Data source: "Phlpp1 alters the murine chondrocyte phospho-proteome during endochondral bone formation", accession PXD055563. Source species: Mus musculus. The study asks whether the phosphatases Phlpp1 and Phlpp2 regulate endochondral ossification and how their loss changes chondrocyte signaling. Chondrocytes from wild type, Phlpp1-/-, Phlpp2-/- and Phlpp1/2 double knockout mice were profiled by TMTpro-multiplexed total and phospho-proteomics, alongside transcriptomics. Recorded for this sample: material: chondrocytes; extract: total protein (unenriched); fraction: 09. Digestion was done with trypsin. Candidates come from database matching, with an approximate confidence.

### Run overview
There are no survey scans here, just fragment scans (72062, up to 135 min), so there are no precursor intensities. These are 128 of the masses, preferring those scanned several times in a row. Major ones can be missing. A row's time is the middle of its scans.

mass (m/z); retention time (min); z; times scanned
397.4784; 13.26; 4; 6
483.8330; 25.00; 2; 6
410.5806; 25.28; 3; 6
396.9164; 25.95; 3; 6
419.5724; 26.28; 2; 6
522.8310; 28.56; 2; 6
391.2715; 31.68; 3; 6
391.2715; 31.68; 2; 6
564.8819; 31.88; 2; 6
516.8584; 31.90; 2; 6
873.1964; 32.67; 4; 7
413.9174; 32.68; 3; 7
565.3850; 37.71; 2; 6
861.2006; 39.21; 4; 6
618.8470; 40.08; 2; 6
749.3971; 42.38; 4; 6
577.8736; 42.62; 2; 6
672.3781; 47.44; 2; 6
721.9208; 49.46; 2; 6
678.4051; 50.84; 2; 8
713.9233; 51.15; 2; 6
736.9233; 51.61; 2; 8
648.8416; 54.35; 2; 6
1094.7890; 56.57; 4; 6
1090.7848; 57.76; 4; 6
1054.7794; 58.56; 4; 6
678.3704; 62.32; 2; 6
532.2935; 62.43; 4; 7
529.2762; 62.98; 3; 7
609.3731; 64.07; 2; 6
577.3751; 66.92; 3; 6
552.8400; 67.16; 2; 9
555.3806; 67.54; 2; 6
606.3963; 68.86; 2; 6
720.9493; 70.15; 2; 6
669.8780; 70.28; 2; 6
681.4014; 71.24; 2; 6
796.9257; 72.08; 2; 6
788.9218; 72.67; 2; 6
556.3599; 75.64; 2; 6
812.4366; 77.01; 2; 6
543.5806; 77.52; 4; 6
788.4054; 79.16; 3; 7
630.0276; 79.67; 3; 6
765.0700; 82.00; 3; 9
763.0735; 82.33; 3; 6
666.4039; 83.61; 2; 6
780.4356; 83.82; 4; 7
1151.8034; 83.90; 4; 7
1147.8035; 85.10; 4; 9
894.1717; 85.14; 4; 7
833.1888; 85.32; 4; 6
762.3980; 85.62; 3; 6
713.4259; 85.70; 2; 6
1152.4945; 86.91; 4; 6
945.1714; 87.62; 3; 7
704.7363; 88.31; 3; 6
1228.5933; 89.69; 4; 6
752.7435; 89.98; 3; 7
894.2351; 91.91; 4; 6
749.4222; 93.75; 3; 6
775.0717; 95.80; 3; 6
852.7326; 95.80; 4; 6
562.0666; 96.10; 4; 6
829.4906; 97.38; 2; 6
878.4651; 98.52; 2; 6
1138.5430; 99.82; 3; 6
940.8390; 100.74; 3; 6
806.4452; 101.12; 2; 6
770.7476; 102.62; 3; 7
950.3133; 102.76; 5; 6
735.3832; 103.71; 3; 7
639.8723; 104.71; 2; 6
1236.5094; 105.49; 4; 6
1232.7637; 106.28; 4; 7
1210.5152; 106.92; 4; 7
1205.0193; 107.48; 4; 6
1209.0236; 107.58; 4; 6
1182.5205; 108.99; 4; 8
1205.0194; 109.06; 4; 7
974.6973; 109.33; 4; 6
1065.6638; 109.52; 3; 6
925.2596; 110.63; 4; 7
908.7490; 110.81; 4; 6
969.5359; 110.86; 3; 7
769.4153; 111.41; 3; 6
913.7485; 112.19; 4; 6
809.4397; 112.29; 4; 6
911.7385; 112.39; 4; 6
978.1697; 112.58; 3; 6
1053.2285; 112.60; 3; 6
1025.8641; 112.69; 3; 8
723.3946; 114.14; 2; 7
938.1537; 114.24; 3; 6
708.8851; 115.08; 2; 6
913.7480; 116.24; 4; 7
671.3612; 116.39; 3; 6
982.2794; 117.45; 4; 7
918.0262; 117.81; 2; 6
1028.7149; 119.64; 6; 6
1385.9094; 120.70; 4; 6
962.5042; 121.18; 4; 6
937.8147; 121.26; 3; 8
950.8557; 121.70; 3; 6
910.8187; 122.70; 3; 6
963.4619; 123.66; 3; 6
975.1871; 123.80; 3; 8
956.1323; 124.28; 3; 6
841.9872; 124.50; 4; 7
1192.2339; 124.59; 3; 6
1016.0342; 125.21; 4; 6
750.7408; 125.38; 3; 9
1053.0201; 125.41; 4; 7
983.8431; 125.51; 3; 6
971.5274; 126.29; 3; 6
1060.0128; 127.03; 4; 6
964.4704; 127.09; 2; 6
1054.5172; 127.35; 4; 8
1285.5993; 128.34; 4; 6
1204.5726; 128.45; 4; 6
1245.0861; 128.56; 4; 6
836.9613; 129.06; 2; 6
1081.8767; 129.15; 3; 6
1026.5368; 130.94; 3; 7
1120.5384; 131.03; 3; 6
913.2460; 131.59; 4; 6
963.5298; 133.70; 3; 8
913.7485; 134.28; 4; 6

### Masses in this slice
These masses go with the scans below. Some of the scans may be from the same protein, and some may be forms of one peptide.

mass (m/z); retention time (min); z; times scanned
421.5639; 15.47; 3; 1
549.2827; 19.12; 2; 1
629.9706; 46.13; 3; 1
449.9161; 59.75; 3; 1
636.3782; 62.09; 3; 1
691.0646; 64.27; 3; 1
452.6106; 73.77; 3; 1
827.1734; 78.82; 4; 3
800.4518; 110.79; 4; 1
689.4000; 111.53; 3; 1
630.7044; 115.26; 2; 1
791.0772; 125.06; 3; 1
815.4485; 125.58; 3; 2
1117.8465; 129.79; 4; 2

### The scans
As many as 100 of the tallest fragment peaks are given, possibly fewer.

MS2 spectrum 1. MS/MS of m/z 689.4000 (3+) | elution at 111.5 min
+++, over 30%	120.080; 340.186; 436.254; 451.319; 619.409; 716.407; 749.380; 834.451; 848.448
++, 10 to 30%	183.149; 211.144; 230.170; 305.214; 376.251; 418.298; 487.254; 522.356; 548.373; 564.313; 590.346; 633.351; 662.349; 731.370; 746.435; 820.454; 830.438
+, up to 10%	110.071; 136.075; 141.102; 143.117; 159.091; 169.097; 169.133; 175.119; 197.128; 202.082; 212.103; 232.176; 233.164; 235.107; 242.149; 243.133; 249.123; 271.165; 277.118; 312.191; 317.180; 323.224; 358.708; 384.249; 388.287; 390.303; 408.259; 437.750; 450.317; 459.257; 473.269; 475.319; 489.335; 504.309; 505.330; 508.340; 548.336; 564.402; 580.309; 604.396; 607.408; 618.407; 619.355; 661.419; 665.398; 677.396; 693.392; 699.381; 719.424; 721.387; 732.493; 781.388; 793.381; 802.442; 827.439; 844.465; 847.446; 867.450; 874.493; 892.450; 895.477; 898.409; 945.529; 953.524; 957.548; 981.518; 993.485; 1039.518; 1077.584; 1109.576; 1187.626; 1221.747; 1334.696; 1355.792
Top hit: [TMTpro]-MPESVPLEFIPAK[TMTpro]
How sure: 99%
From: Nucleolar complex protein 4 homolog (Noc4l, Q8BHY2)
Peaks accounted for:
120.080: Imm-F
141.102: int. PA-CO
169.097: int. PA
169.133: int. VP-CO
183.149: int. PL-CO
197.128: int. VP
211.144: int. PL
243.133: int. LE
249.123: int. EF-CO
277.118: int. EF
305.214: tag ion
340.186: int. PLE
408.259: a1
436.254: b1
451.319: y1
487.254: int. PLEF
505.330: y2-NH3
522.356: y2
619.409: y3
662.349: b3
721.387: a4
731.370: b4-H2O
732.493: y4
749.380: b4
820.454: a5
830.438: b5-H2O
848.448: b5
1187.626: b8
1334.696: b9

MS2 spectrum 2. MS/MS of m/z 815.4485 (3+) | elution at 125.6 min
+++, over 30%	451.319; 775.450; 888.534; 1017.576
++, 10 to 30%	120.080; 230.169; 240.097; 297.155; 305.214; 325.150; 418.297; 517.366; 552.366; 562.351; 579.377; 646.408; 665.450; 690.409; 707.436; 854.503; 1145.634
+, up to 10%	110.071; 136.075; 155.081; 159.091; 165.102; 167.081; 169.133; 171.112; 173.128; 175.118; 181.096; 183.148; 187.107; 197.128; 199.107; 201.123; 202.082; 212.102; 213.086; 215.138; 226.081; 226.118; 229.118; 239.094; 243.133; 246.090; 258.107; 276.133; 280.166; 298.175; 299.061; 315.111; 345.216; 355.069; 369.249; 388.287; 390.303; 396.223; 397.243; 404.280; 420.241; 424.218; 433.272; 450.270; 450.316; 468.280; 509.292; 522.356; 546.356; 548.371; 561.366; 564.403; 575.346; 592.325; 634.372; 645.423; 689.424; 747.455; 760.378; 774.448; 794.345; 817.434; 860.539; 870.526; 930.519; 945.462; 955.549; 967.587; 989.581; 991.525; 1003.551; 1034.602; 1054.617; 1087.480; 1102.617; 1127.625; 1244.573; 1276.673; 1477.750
Top hit: [TMTpro]-LVEEIEQMNSLFQQK[TMTpro]
How sure: 99%
From: Apoptosis-stimulating of p53 protein 2 (Tp53bp2, Q8CG79)
Peaks accounted for:
120.080: Imm-F
173.128: int. SL-CO
201.123: int. SL
202.082: int. NS
215.138: int. EI-CO
229.118: int. VE
240.097: int. EQ-H2O
243.133: int. EI
246.090: int. MN
258.107: int. EQ
276.133: int. FQ
305.214: tag ion
390.303: a1
418.297: b1
451.319: y1
517.366: b2
561.366: y2-H2O
562.351: y2-NH3
579.377: y2
646.408: b3
689.424: y3-H2O
690.409: y3-NH3
707.436: y3
747.455: a4
775.450: b4
854.503: y4
860.539: a5
870.526: b5-H2O
888.534: b5
967.587: y5
989.581: a6
1017.576: b6
1054.617: y6
1127.625: b7-H2O
1145.634: b7
1276.673: b8
1477.750: b10

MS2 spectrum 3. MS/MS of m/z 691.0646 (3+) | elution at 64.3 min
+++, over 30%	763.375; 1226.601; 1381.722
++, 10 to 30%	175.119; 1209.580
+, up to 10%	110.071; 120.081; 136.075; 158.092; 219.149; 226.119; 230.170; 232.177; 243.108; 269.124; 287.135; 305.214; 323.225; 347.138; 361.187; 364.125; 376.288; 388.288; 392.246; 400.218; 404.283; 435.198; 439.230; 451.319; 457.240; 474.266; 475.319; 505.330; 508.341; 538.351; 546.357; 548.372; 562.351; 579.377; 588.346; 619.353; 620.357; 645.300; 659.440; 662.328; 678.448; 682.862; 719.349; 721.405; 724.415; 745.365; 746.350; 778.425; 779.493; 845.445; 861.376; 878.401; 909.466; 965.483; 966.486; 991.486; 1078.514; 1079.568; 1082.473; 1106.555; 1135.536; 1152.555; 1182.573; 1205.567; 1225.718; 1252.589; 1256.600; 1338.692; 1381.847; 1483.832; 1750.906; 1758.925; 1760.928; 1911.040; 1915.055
Top hit: no confident match

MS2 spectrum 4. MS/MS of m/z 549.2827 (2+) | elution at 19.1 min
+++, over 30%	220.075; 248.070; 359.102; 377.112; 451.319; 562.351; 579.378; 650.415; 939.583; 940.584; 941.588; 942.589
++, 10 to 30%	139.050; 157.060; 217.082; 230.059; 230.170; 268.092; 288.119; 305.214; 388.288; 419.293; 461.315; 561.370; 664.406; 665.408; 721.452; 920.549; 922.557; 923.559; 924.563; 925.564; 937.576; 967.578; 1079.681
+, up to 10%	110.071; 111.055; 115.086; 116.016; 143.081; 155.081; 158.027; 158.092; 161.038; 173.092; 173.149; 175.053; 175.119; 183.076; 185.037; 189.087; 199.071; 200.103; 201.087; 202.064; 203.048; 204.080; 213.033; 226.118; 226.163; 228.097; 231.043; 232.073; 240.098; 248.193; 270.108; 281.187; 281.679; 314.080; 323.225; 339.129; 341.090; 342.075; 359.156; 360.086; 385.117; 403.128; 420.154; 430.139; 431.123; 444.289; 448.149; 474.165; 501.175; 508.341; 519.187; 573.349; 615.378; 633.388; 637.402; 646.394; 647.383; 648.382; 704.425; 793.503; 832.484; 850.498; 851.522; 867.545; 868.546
Top hit: C[Carbamidomethyl]SEAAQK[TMTpro]
How sure: 99%
From: Heme oxygenase 2 (Hmox2, O70252) (or a close relative)
Peaks accounted for:
220.075: a2
230.059: b2-H2O
248.070: b2
270.108: int. SEA-H2O
288.119: int. SEA
305.214: tag ion
359.102: b3-H2O
359.156: int. SEAA
377.112: b3
420.154: a4
430.139: b4-H2O
448.149: b4
451.319: y1
501.175: b5-H2O
519.187: b5
561.370: y2-H2O
562.351: y2-NH3
579.378: y2
633.388: y3-NH3
650.415: y3
704.425: y4-NH3
721.452: y4
832.484: y5-H2O
850.498: y5

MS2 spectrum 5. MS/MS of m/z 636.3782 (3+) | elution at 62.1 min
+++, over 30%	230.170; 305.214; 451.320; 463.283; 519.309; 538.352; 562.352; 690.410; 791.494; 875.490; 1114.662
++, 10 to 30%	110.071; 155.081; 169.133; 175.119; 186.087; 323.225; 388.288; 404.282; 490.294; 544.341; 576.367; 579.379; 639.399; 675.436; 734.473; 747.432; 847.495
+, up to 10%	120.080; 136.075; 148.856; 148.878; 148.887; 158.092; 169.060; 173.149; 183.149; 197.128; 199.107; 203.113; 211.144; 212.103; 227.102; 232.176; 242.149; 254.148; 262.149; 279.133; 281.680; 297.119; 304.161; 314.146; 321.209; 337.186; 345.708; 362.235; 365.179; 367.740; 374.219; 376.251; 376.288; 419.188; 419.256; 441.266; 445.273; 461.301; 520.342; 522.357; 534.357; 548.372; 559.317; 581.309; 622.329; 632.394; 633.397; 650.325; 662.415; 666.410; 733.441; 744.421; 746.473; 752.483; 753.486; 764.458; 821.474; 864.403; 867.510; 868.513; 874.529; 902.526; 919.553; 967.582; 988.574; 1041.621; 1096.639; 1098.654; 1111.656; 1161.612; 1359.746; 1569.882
Top hit: [TMTpro]-GTVQGQLQGPVSK[TMTpro]
How sure: 99%
From: Acylphosphatase-1 (Acyp1, P56376)
Peaks accounted for:
254.148: int. GPV
305.214: tag ion
314.146: int. QGQ
362.235: b1
367.740: y4++
445.273: b2-H2O
451.320: y1
463.283: b2
520.342: y2-H2O
534.357: a3
538.352: y2
544.341: b3-H2O
562.352: b3
662.415: a4
690.410: b4
734.473: y4
747.432: b5
791.494: y5
847.495: a6
875.490: b6
902.526: y6-NH3
919.553: y6
988.574: b7

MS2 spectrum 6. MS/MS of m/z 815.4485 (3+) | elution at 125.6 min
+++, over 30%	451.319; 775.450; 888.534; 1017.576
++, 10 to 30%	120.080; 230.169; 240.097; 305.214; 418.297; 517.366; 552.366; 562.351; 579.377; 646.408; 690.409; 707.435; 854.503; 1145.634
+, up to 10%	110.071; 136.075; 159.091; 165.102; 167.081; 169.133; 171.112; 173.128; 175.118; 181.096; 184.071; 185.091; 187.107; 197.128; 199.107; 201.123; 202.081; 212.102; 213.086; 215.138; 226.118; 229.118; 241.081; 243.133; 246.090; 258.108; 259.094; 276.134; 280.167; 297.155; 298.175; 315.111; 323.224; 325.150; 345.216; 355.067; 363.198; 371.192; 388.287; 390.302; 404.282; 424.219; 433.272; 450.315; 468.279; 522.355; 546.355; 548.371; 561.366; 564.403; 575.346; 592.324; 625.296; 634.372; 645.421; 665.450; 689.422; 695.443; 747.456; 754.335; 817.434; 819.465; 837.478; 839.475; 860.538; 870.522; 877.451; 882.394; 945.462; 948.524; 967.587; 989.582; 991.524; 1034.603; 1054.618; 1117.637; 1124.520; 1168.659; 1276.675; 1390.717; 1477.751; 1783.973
Same precursor as scan 2 and at about the same time. Recurring here: that scan's b8, b10, y1, y2, y3, y4, y5 and y6.
Top hit: [TMTpro]-LVEEIEQMNSLFQQK[TMTpro]
How sure: 99%
From: Apoptosis-stimulating of p53 protein 2 (Tp53bp2, Q8CG79)
Peaks accounted for:
120.080: Imm-F
173.128: int. SL-CO
184.071: int. NS-H2O
201.123: int. SL
202.081: int. NS
215.138: int. EI-CO
229.118: int. VE
240.097: int. EQ-H2O
241.081: int. EE-H2O
243.133: int. EI
246.090: int. MN
258.108: int. EQ
259.094: int. EE
276.134: int. FQ
305.214: tag ion
371.192: int. IEQ
390.302: a1
418.297: b1
451.319: y1
517.366: b2
561.366: y2-H2O
562.351: y2-NH3
579.377: y2
646.408: b3
689.422: y3-H2O
690.409: y3-NH3
707.435: y3
747.456: a4
775.450: b4
837.478: y4-NH3
854.503: y4
860.538: a5
870.522: b5-H2O
888.534: b5
967.587: y5
989.582: a6
1017.576: b6
1054.618: y6
1117.637: a7
1145.634: b7
1168.659: y7
1276.675: b8
1390.717: b9
1477.751: b10

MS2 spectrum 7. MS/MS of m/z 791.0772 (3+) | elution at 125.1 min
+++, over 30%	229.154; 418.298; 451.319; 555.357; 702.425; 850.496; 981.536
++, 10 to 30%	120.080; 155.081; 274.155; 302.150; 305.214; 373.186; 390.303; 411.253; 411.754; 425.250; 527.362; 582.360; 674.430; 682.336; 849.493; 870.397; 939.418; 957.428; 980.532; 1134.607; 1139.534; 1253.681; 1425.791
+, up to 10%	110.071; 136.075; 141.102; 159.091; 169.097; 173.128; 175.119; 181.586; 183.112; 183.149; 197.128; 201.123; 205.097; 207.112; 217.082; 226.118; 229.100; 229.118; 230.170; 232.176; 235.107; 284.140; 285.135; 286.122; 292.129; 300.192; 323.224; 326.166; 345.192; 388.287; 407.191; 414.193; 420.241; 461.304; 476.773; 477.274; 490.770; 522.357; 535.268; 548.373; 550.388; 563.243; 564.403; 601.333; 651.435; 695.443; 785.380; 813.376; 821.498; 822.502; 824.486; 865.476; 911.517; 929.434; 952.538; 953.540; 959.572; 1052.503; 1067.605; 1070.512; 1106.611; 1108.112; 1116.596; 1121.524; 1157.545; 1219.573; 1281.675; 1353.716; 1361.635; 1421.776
Top hit: [TMTpro]-N[Deamidated]DFMGSLSFGVSELMK[TMTpro]
How sure: 99%
From: Protein kinase C alpha type (Prkca, P20444)
Peaks accounted for:
120.080: Imm-F
292.129: int. SFG
305.214: tag ion
420.241: b1
451.319: y1
535.268: b2
582.360: y2
682.336: b3
695.443: y3
785.380: a4
813.376: b4
824.486: y4
870.397: b5
911.517: y5
929.434: a6
939.418: b6-H2O
957.428: b6
1052.503: b7-H2O
1067.605: y7
1070.512: b7
1139.534: b8-H2O
1157.545: b8
1361.635: b10

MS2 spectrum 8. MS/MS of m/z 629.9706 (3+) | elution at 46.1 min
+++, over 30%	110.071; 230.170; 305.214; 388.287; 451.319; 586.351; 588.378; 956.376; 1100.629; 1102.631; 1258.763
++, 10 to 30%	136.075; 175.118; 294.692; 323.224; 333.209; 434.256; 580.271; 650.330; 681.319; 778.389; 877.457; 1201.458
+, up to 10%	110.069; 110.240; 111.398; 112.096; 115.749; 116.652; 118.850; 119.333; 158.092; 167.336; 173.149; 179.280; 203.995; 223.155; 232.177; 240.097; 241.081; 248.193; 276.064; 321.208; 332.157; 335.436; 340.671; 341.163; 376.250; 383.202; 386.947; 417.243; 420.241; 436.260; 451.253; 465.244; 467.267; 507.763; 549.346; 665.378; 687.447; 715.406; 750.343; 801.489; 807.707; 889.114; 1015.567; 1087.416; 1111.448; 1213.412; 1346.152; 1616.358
Top hit: [TMTpro]-C[Carbamidomethyl]DTC[Carbamidomethyl]DMNVHK[TMTpro]
How sure: 99%
From: Protein kinase C alpha type (Prkca, P20444)
Peaks accounted for:
110.071: Imm-H
294.692: y2++
305.214: tag ion
451.319: y1
465.244: b1
580.271: b2
588.378: y2
681.319: b3
687.447: y3
801.489: y4
956.376: b5
1087.416: b6
1201.458: b7

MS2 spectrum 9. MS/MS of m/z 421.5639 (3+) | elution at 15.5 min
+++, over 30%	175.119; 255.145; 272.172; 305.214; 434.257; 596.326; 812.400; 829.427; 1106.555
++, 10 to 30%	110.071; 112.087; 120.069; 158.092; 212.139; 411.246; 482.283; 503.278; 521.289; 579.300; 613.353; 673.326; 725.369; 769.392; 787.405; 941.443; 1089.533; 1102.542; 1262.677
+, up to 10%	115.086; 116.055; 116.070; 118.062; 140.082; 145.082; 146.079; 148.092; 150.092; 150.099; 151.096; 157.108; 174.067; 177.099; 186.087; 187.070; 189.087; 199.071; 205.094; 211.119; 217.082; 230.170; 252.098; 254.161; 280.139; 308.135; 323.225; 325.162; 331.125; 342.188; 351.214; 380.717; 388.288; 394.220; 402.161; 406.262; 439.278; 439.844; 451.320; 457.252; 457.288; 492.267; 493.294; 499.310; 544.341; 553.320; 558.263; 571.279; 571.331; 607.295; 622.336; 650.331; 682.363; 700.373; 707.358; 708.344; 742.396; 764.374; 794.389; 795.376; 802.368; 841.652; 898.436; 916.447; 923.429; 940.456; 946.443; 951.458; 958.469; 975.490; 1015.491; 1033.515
Top hit: [TMTpro]-ESENARPR
How sure: 99%
From: Arginine-glutamic acid dipeptide repeats protein (Rere, Q80TZ9)
Peaks accounted for:
112.087: Imm-R-NH3
157.108: y1-H2O
158.092: y1-NH3
175.119: y1
186.087: int. NA
189.087: int. SE-CO
199.071: int. SE-H2O
217.082: int. SE
254.161: y2-H2O
255.145: y2-NH3
272.172: y2
305.214: tag ion
331.125: int. SEN
342.188: int. NAR
402.161: int. SENA
406.262: a1
411.246: y3-NH3
434.257: b1
482.283: y4-NH3
493.294: a2
499.310: y4
503.278: b2-H2O
521.289: b2
596.326: y5-NH3
613.353: y5
622.336: a3
650.331: b3
725.369: y6-NH3
742.396: y6
764.374: b4
812.400: y7-NH3
829.427: y7
1262.677: prec

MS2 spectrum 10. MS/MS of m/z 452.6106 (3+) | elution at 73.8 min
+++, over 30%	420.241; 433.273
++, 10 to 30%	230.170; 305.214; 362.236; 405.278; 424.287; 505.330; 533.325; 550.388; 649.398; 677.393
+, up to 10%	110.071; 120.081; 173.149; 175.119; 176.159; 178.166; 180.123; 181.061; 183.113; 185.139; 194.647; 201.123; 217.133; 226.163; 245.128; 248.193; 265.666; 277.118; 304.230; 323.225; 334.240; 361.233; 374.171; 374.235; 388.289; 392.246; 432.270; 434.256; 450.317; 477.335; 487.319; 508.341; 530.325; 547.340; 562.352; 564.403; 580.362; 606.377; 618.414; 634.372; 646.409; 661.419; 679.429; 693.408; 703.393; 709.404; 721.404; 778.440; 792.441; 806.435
Top hit: [TMTpro]-GAPFEVK[TMTpro]
How sure: 99%
From: Aminoacyl tRNA synthase complex-interacting multifunctional protein 1 (Aimp1, P31230)
Peaks accounted for:
120.081: Imm-F
217.133: int. PF-CO
226.163: y1++
245.128: int. PF
277.118: int. FE
305.214: tag ion
334.240: a1
362.236: b1
374.171: int. PFE
405.278: a2
433.273: b2
530.325: b3
550.388: y2
649.398: a4
661.419: y3-H2O
677.393: b4
679.429: y3
778.440: a5
806.435: b5

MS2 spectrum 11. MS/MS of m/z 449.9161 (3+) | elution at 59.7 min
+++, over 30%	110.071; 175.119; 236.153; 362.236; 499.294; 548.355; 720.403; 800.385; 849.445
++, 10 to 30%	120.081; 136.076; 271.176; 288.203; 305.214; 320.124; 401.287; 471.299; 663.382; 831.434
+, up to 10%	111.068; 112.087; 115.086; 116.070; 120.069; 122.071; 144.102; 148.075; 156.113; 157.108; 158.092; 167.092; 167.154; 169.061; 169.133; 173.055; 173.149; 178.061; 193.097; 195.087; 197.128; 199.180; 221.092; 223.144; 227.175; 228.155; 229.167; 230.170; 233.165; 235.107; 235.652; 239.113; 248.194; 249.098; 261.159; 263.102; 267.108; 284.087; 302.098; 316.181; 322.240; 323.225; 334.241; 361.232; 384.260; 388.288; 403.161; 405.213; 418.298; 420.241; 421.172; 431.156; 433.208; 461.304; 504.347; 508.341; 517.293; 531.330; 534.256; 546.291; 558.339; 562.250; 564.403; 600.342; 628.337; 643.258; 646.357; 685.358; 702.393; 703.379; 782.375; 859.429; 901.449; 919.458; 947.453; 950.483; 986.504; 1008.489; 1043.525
Top hit: [TMTpro]-GHEGDFLIR
How sure: 99%
From: SH2/SH3 adapter protein Nck1 (Nck1, Q99M51)
Peaks accounted for:
110.071: Imm-H
112.087: Imm-R-NH3
120.081: Imm-F
157.108: y1-H2O
158.092: y1-NH3
173.055: int. GD
175.119: y1
199.180: int. LI-CO
227.175: int. LI
233.165: int. FL-CO
235.107: int. DF-CO
239.113: int. HE-CO
249.098: int. HE-H2O
261.159: int. FL
263.102: int. DF
267.108: int. HE
271.176: y2-NH3
284.087: int. EGD-H2O
288.203: y2
302.098: int. EGD
305.214: tag ion
320.124: int. GDF
334.241: a1
362.236: b1
384.260: y3-NH3
401.287: y3
433.208: int. GDFL
471.299: a2
499.294: b2
531.330: y4-NH3
548.355: y4
600.342: a3
628.337: b3
646.357: y5-NH3
663.382: y5
685.358: b4
702.393: y6-H2O
703.379: y6-NH3
720.403: y6
782.375: b5-H2O
800.385: b5
831.434: y7-H2O
849.445: y7
919.458: a6
947.453: b6
986.504: y8

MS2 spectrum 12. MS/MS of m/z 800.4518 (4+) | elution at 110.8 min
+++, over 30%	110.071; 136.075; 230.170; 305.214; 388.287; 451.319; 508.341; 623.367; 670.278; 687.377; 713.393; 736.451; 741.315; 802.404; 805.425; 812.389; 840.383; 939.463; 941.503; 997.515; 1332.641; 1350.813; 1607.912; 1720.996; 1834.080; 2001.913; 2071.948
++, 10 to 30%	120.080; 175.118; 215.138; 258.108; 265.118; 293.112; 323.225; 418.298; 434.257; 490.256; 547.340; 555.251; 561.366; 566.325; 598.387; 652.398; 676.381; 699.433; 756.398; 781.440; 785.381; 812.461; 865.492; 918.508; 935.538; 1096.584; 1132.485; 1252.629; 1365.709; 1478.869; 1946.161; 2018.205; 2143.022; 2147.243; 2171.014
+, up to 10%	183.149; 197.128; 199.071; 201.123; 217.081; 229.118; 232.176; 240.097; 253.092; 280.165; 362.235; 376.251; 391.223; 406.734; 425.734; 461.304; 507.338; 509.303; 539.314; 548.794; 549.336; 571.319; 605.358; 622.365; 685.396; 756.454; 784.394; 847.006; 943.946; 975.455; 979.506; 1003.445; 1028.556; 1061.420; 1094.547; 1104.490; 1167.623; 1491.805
Top hit: [TMTpro]-EIEELK[TMTpro]QELILAEIHN[Deamidated]GVEQVR
How sure: 99%
From: Aminoacyl tRNA synthase complex-interacting multifunctional protein 1 (Aimp1, P31230)
Peaks accounted for:
110.071: Imm-H
175.118: y1
305.214: tag ion
434.257: b1
547.340: b2
676.381: b3
687.377: y6
784.394: y7-H2O
785.381: y7-NH3
802.404: y7
805.425: b4
918.508: b5
939.463: y8
1252.629: y11
1350.813: b6
1365.709: y12
1478.869: b7
1607.912: b8
1720.996: b9
1834.080: b10
2018.205: b12
2147.243: b13

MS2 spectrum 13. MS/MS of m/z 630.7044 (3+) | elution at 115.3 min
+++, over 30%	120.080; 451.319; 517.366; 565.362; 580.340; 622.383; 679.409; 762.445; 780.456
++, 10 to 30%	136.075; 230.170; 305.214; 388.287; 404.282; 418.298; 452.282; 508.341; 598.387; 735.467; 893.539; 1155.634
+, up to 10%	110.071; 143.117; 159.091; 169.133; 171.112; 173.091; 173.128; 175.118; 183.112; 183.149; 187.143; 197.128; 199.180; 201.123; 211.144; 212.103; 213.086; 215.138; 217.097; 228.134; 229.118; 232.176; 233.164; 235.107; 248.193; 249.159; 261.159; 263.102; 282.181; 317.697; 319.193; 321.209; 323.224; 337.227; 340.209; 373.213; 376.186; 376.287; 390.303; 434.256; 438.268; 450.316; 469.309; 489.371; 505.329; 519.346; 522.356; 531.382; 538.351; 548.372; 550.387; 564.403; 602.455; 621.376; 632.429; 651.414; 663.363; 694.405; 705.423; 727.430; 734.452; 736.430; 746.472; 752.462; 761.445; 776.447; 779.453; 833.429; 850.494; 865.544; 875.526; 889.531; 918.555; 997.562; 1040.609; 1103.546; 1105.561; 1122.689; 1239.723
Top hit: [TMTpro]-FQVTIFDLGGGK[TMTpro]
How sure: 99%
From: ADP-ribosylation factor-like protein 13B (Arl13b, Q640N2)
Peaks accounted for:
120.080: Imm-F
143.117: int. LG-CO
171.112: int. LG
173.128: int. VT-CO
183.112: int. VT-H2O
187.143: int. TI-CO
197.128: int. TI-H2O
201.123: int. VT
215.138: int. TI
228.134: int. QV
229.118: int. DL
233.164: int. IF-CO
235.107: int. FD-CO
261.159: int. IF
263.102: int. FD
305.214: tag ion
376.186: int. IFD
451.319: y1
452.282: b1
508.341: y2
565.362: y3
580.340: b2
622.383: y4
651.414: a3
679.409: b3
735.467: y5
752.462: a4
762.445: b4-H2O
780.456: b4
850.494: y6
865.544: a5
875.526: b5-H2O
893.539: b5
997.562: y7
1040.609: b6
1155.634: b7

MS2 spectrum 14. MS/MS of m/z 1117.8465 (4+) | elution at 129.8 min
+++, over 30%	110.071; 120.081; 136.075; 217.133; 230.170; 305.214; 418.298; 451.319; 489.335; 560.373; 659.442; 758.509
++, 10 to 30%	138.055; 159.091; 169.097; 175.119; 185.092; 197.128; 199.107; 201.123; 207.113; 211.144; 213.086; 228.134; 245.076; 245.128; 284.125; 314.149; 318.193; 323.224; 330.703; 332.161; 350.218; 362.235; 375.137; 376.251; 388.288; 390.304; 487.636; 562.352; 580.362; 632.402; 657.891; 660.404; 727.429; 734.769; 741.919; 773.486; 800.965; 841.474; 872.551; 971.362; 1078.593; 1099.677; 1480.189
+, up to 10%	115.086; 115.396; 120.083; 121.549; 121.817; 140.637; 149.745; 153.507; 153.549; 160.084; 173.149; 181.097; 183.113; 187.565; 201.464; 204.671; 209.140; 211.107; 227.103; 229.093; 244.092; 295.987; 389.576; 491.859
Top hit: [TMTpro]-LAAVVNNLNTGQVLHVVQALYPFSSSNDEELNFEK[TMTpro]
How sure: 90%
From: SH2/SH3 adapter protein Nck1 (Nck1, Q99M51)
Peaks accounted for:
110.071: Imm-H
120.081: Imm-F
136.075: Imm-Y
217.133: int. PF-CO
228.134: int. NL
229.093: int. NN
245.076: int. DE
245.128: int. PF
305.214: tag ion
314.149: int. PFS-H2O
332.161: int. PFS
350.218: int. VLH
390.304: a1
418.298: b1
451.319: y1
489.335: b2
560.373: b3
562.352: y2-H2O
580.362: y2
659.442: b4
727.429: y3
758.509: b5
841.474: y4
872.551: b6
1099.677: b8

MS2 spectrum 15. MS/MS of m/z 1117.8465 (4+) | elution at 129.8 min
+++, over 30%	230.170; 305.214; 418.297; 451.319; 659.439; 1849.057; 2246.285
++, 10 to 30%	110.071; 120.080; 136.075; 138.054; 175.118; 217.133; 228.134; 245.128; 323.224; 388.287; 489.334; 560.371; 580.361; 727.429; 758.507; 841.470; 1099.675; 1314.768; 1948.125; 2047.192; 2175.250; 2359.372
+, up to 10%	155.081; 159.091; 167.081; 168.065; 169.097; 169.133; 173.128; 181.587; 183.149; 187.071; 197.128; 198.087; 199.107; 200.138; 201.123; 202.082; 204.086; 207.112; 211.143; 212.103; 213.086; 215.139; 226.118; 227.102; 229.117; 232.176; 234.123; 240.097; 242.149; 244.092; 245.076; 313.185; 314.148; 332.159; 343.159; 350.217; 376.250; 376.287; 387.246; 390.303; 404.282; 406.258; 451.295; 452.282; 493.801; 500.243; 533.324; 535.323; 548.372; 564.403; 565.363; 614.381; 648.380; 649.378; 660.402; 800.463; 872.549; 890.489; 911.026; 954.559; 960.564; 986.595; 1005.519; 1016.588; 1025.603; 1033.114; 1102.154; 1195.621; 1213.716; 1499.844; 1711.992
The same precursor as scan 14 and at about the same time. Shared peaks include scan 14's b4, b5, b6, b8, y1, y2, y3 and y4.
Top hit: [TMTpro]-LAAVVNNLNTGQVLHVVQALYPFSSSNDEELNFEK[TMTpro]
How sure: 99%
From: SH2/SH3 adapter protein Nck1 (Nck1, Q99M51)
Peaks accounted for:
110.071: Imm-H
120.080: Imm-F
136.075: Imm-Y
200.138: int. NL-CO
202.082: int. SN
217.133: int. PF-CO
228.134: int. NL
242.149: int. AAV
245.076: int. DE
245.128: int. PF
305.214: tag ion
313.185: int. VVN
314.148: int. PFS-H2O
332.159: int. PFS
350.217: int. VLH
390.303: a1
418.297: b1
451.319: y1
489.334: b2
560.371: b3
580.361: y2
659.439: b4
727.429: y3
758.507: b5
841.470: y4
872.549: b6
954.559: y5
986.595: b7
1099.675: b8
1195.621: y7-NH3
1213.716: b9
1314.768: b10
1499.844: b12
1711.992: b14
1849.057: b15
1948.125: b16
2047.192: b17
2175.250: b18
2246.285: b19
2359.372: b20

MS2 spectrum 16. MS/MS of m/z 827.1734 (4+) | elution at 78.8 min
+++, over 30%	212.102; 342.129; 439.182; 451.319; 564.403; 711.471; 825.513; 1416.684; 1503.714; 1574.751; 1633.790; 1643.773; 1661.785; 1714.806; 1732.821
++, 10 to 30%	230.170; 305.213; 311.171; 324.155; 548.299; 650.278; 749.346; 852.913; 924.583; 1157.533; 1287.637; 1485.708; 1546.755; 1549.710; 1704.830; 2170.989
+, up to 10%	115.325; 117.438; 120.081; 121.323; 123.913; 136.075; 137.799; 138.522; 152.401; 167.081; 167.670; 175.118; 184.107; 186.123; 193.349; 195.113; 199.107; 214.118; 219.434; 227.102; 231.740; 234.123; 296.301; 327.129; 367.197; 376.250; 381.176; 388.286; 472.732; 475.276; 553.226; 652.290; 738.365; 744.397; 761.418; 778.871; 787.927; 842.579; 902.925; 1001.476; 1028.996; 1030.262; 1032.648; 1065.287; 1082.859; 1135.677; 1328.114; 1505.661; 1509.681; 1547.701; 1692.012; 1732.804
Top hit: [TMTpro]-AGDGRPC[Carbamidomethyl]PTAESASAPPEDPNVNFLK[TMTpro]
How sure: 99%
From: Sequestosome-1 (Sqstm1, Q64337)
Peaks accounted for:
120.081: Imm-F
184.107: int. PN-CO
186.123: int. NV-CO
195.113: int. PP
199.107: int. PT
212.102: int. PN
214.118: int. NV
227.102: int. PE
305.213: tag ion
311.171: int. PNV
324.155: int. PPE
327.129: int. DPN
342.129: int. PED
376.250: b1
439.182: int. PPED
451.319: y1
548.299: b3
553.226: int. PEDPN
564.403: y2
650.278: int. PPEDPN
652.290: int. PEDPNV
711.471: y3
744.397: b5-NH3
761.418: b5
778.871: b13-H2O++
825.513: y4
924.583: y5
1001.476: b7-NH3
1135.677: y7
1287.637: b10
1416.684: b11
1485.708: b12-H2O
1503.714: b12
1546.755: a13
1574.751: b13
1633.790: a14
1643.773: b14-H2O
1661.785: b14
1704.830: a15
1714.806: b15-H2O
1732.821: b15
2170.989: b19

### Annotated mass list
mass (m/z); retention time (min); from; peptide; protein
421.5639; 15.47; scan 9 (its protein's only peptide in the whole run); [TMTpro]-ESENARPR; Rere (rests on one peptide)
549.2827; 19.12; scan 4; C[Carbamidomethyl]SEAAQK[TMTpro]; Hmox2 (or a close relative)
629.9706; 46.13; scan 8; [TMTpro]-C[Carbamidomethyl]DTC[Carbamidomethyl]DMNVHK[TMTpro]; Prkca
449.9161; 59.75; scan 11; [TMTpro]-GHEGDFLIR; Nck1
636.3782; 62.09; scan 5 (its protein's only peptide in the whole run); [TMTpro]-GTVQGQLQGPVSK[TMTpro]; Acyp1 (rests on one peptide)
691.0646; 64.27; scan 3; unlabelled; -
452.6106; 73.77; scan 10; [TMTpro]-GAPFEVK[TMTpro]; Aimp1
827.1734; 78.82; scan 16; [TMTpro]-AGDGRPC[Carbamidomethyl]PTAESASAPPEDPNVNFLK[TMTpro]; Sqstm1
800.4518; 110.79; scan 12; [TMTpro]-EIEELK[TMTpro]QELILAEIHN[Deamidated]GVEQVR; Aimp1
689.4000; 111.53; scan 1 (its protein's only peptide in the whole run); [TMTpro]-MPESVPLEFIPAK[TMTpro]; Noc4l (rests on one peptide)
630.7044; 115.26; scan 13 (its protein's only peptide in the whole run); [TMTpro]-FQVTIFDLGGGK[TMTpro]; Arl13b (rests on one peptide)
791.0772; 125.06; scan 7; [TMTpro]-N[Deamidated]DFMGSLSFGVSELMK[TMTpro]; Prkca
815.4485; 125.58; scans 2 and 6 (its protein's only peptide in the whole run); [TMTpro]-LVEEIEQMNSLFQQK[TMTpro]; Tp53bp2 (rests on one peptide)
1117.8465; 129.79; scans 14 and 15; [TMTpro]-LAAVVNNLNTGQVLHVVQALYPFSSSNDEELNFEK[TMTpro]; Nck1

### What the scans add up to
- Scans 7 and 8: 2 peptides of Protein kinase C alpha type (Prkca, P20444). These scans cover residues 132-141 and 253-268 of its 672 residues.
- Scans 10 and 12: 2 peptides of Aminoacyl tRNA synthase complex-interacting multifunctional protein 1 (Aimp1, P31230). These scans cover residues 58-79 and 288-294 of its 310 residues.
- Scans 11, 14 and 15: 2 peptides of SH2/SH3 adapter protein Nck1 (Nck1, Q99M51). These scans cover residues 179-213 and 300-308 of its 377 residues.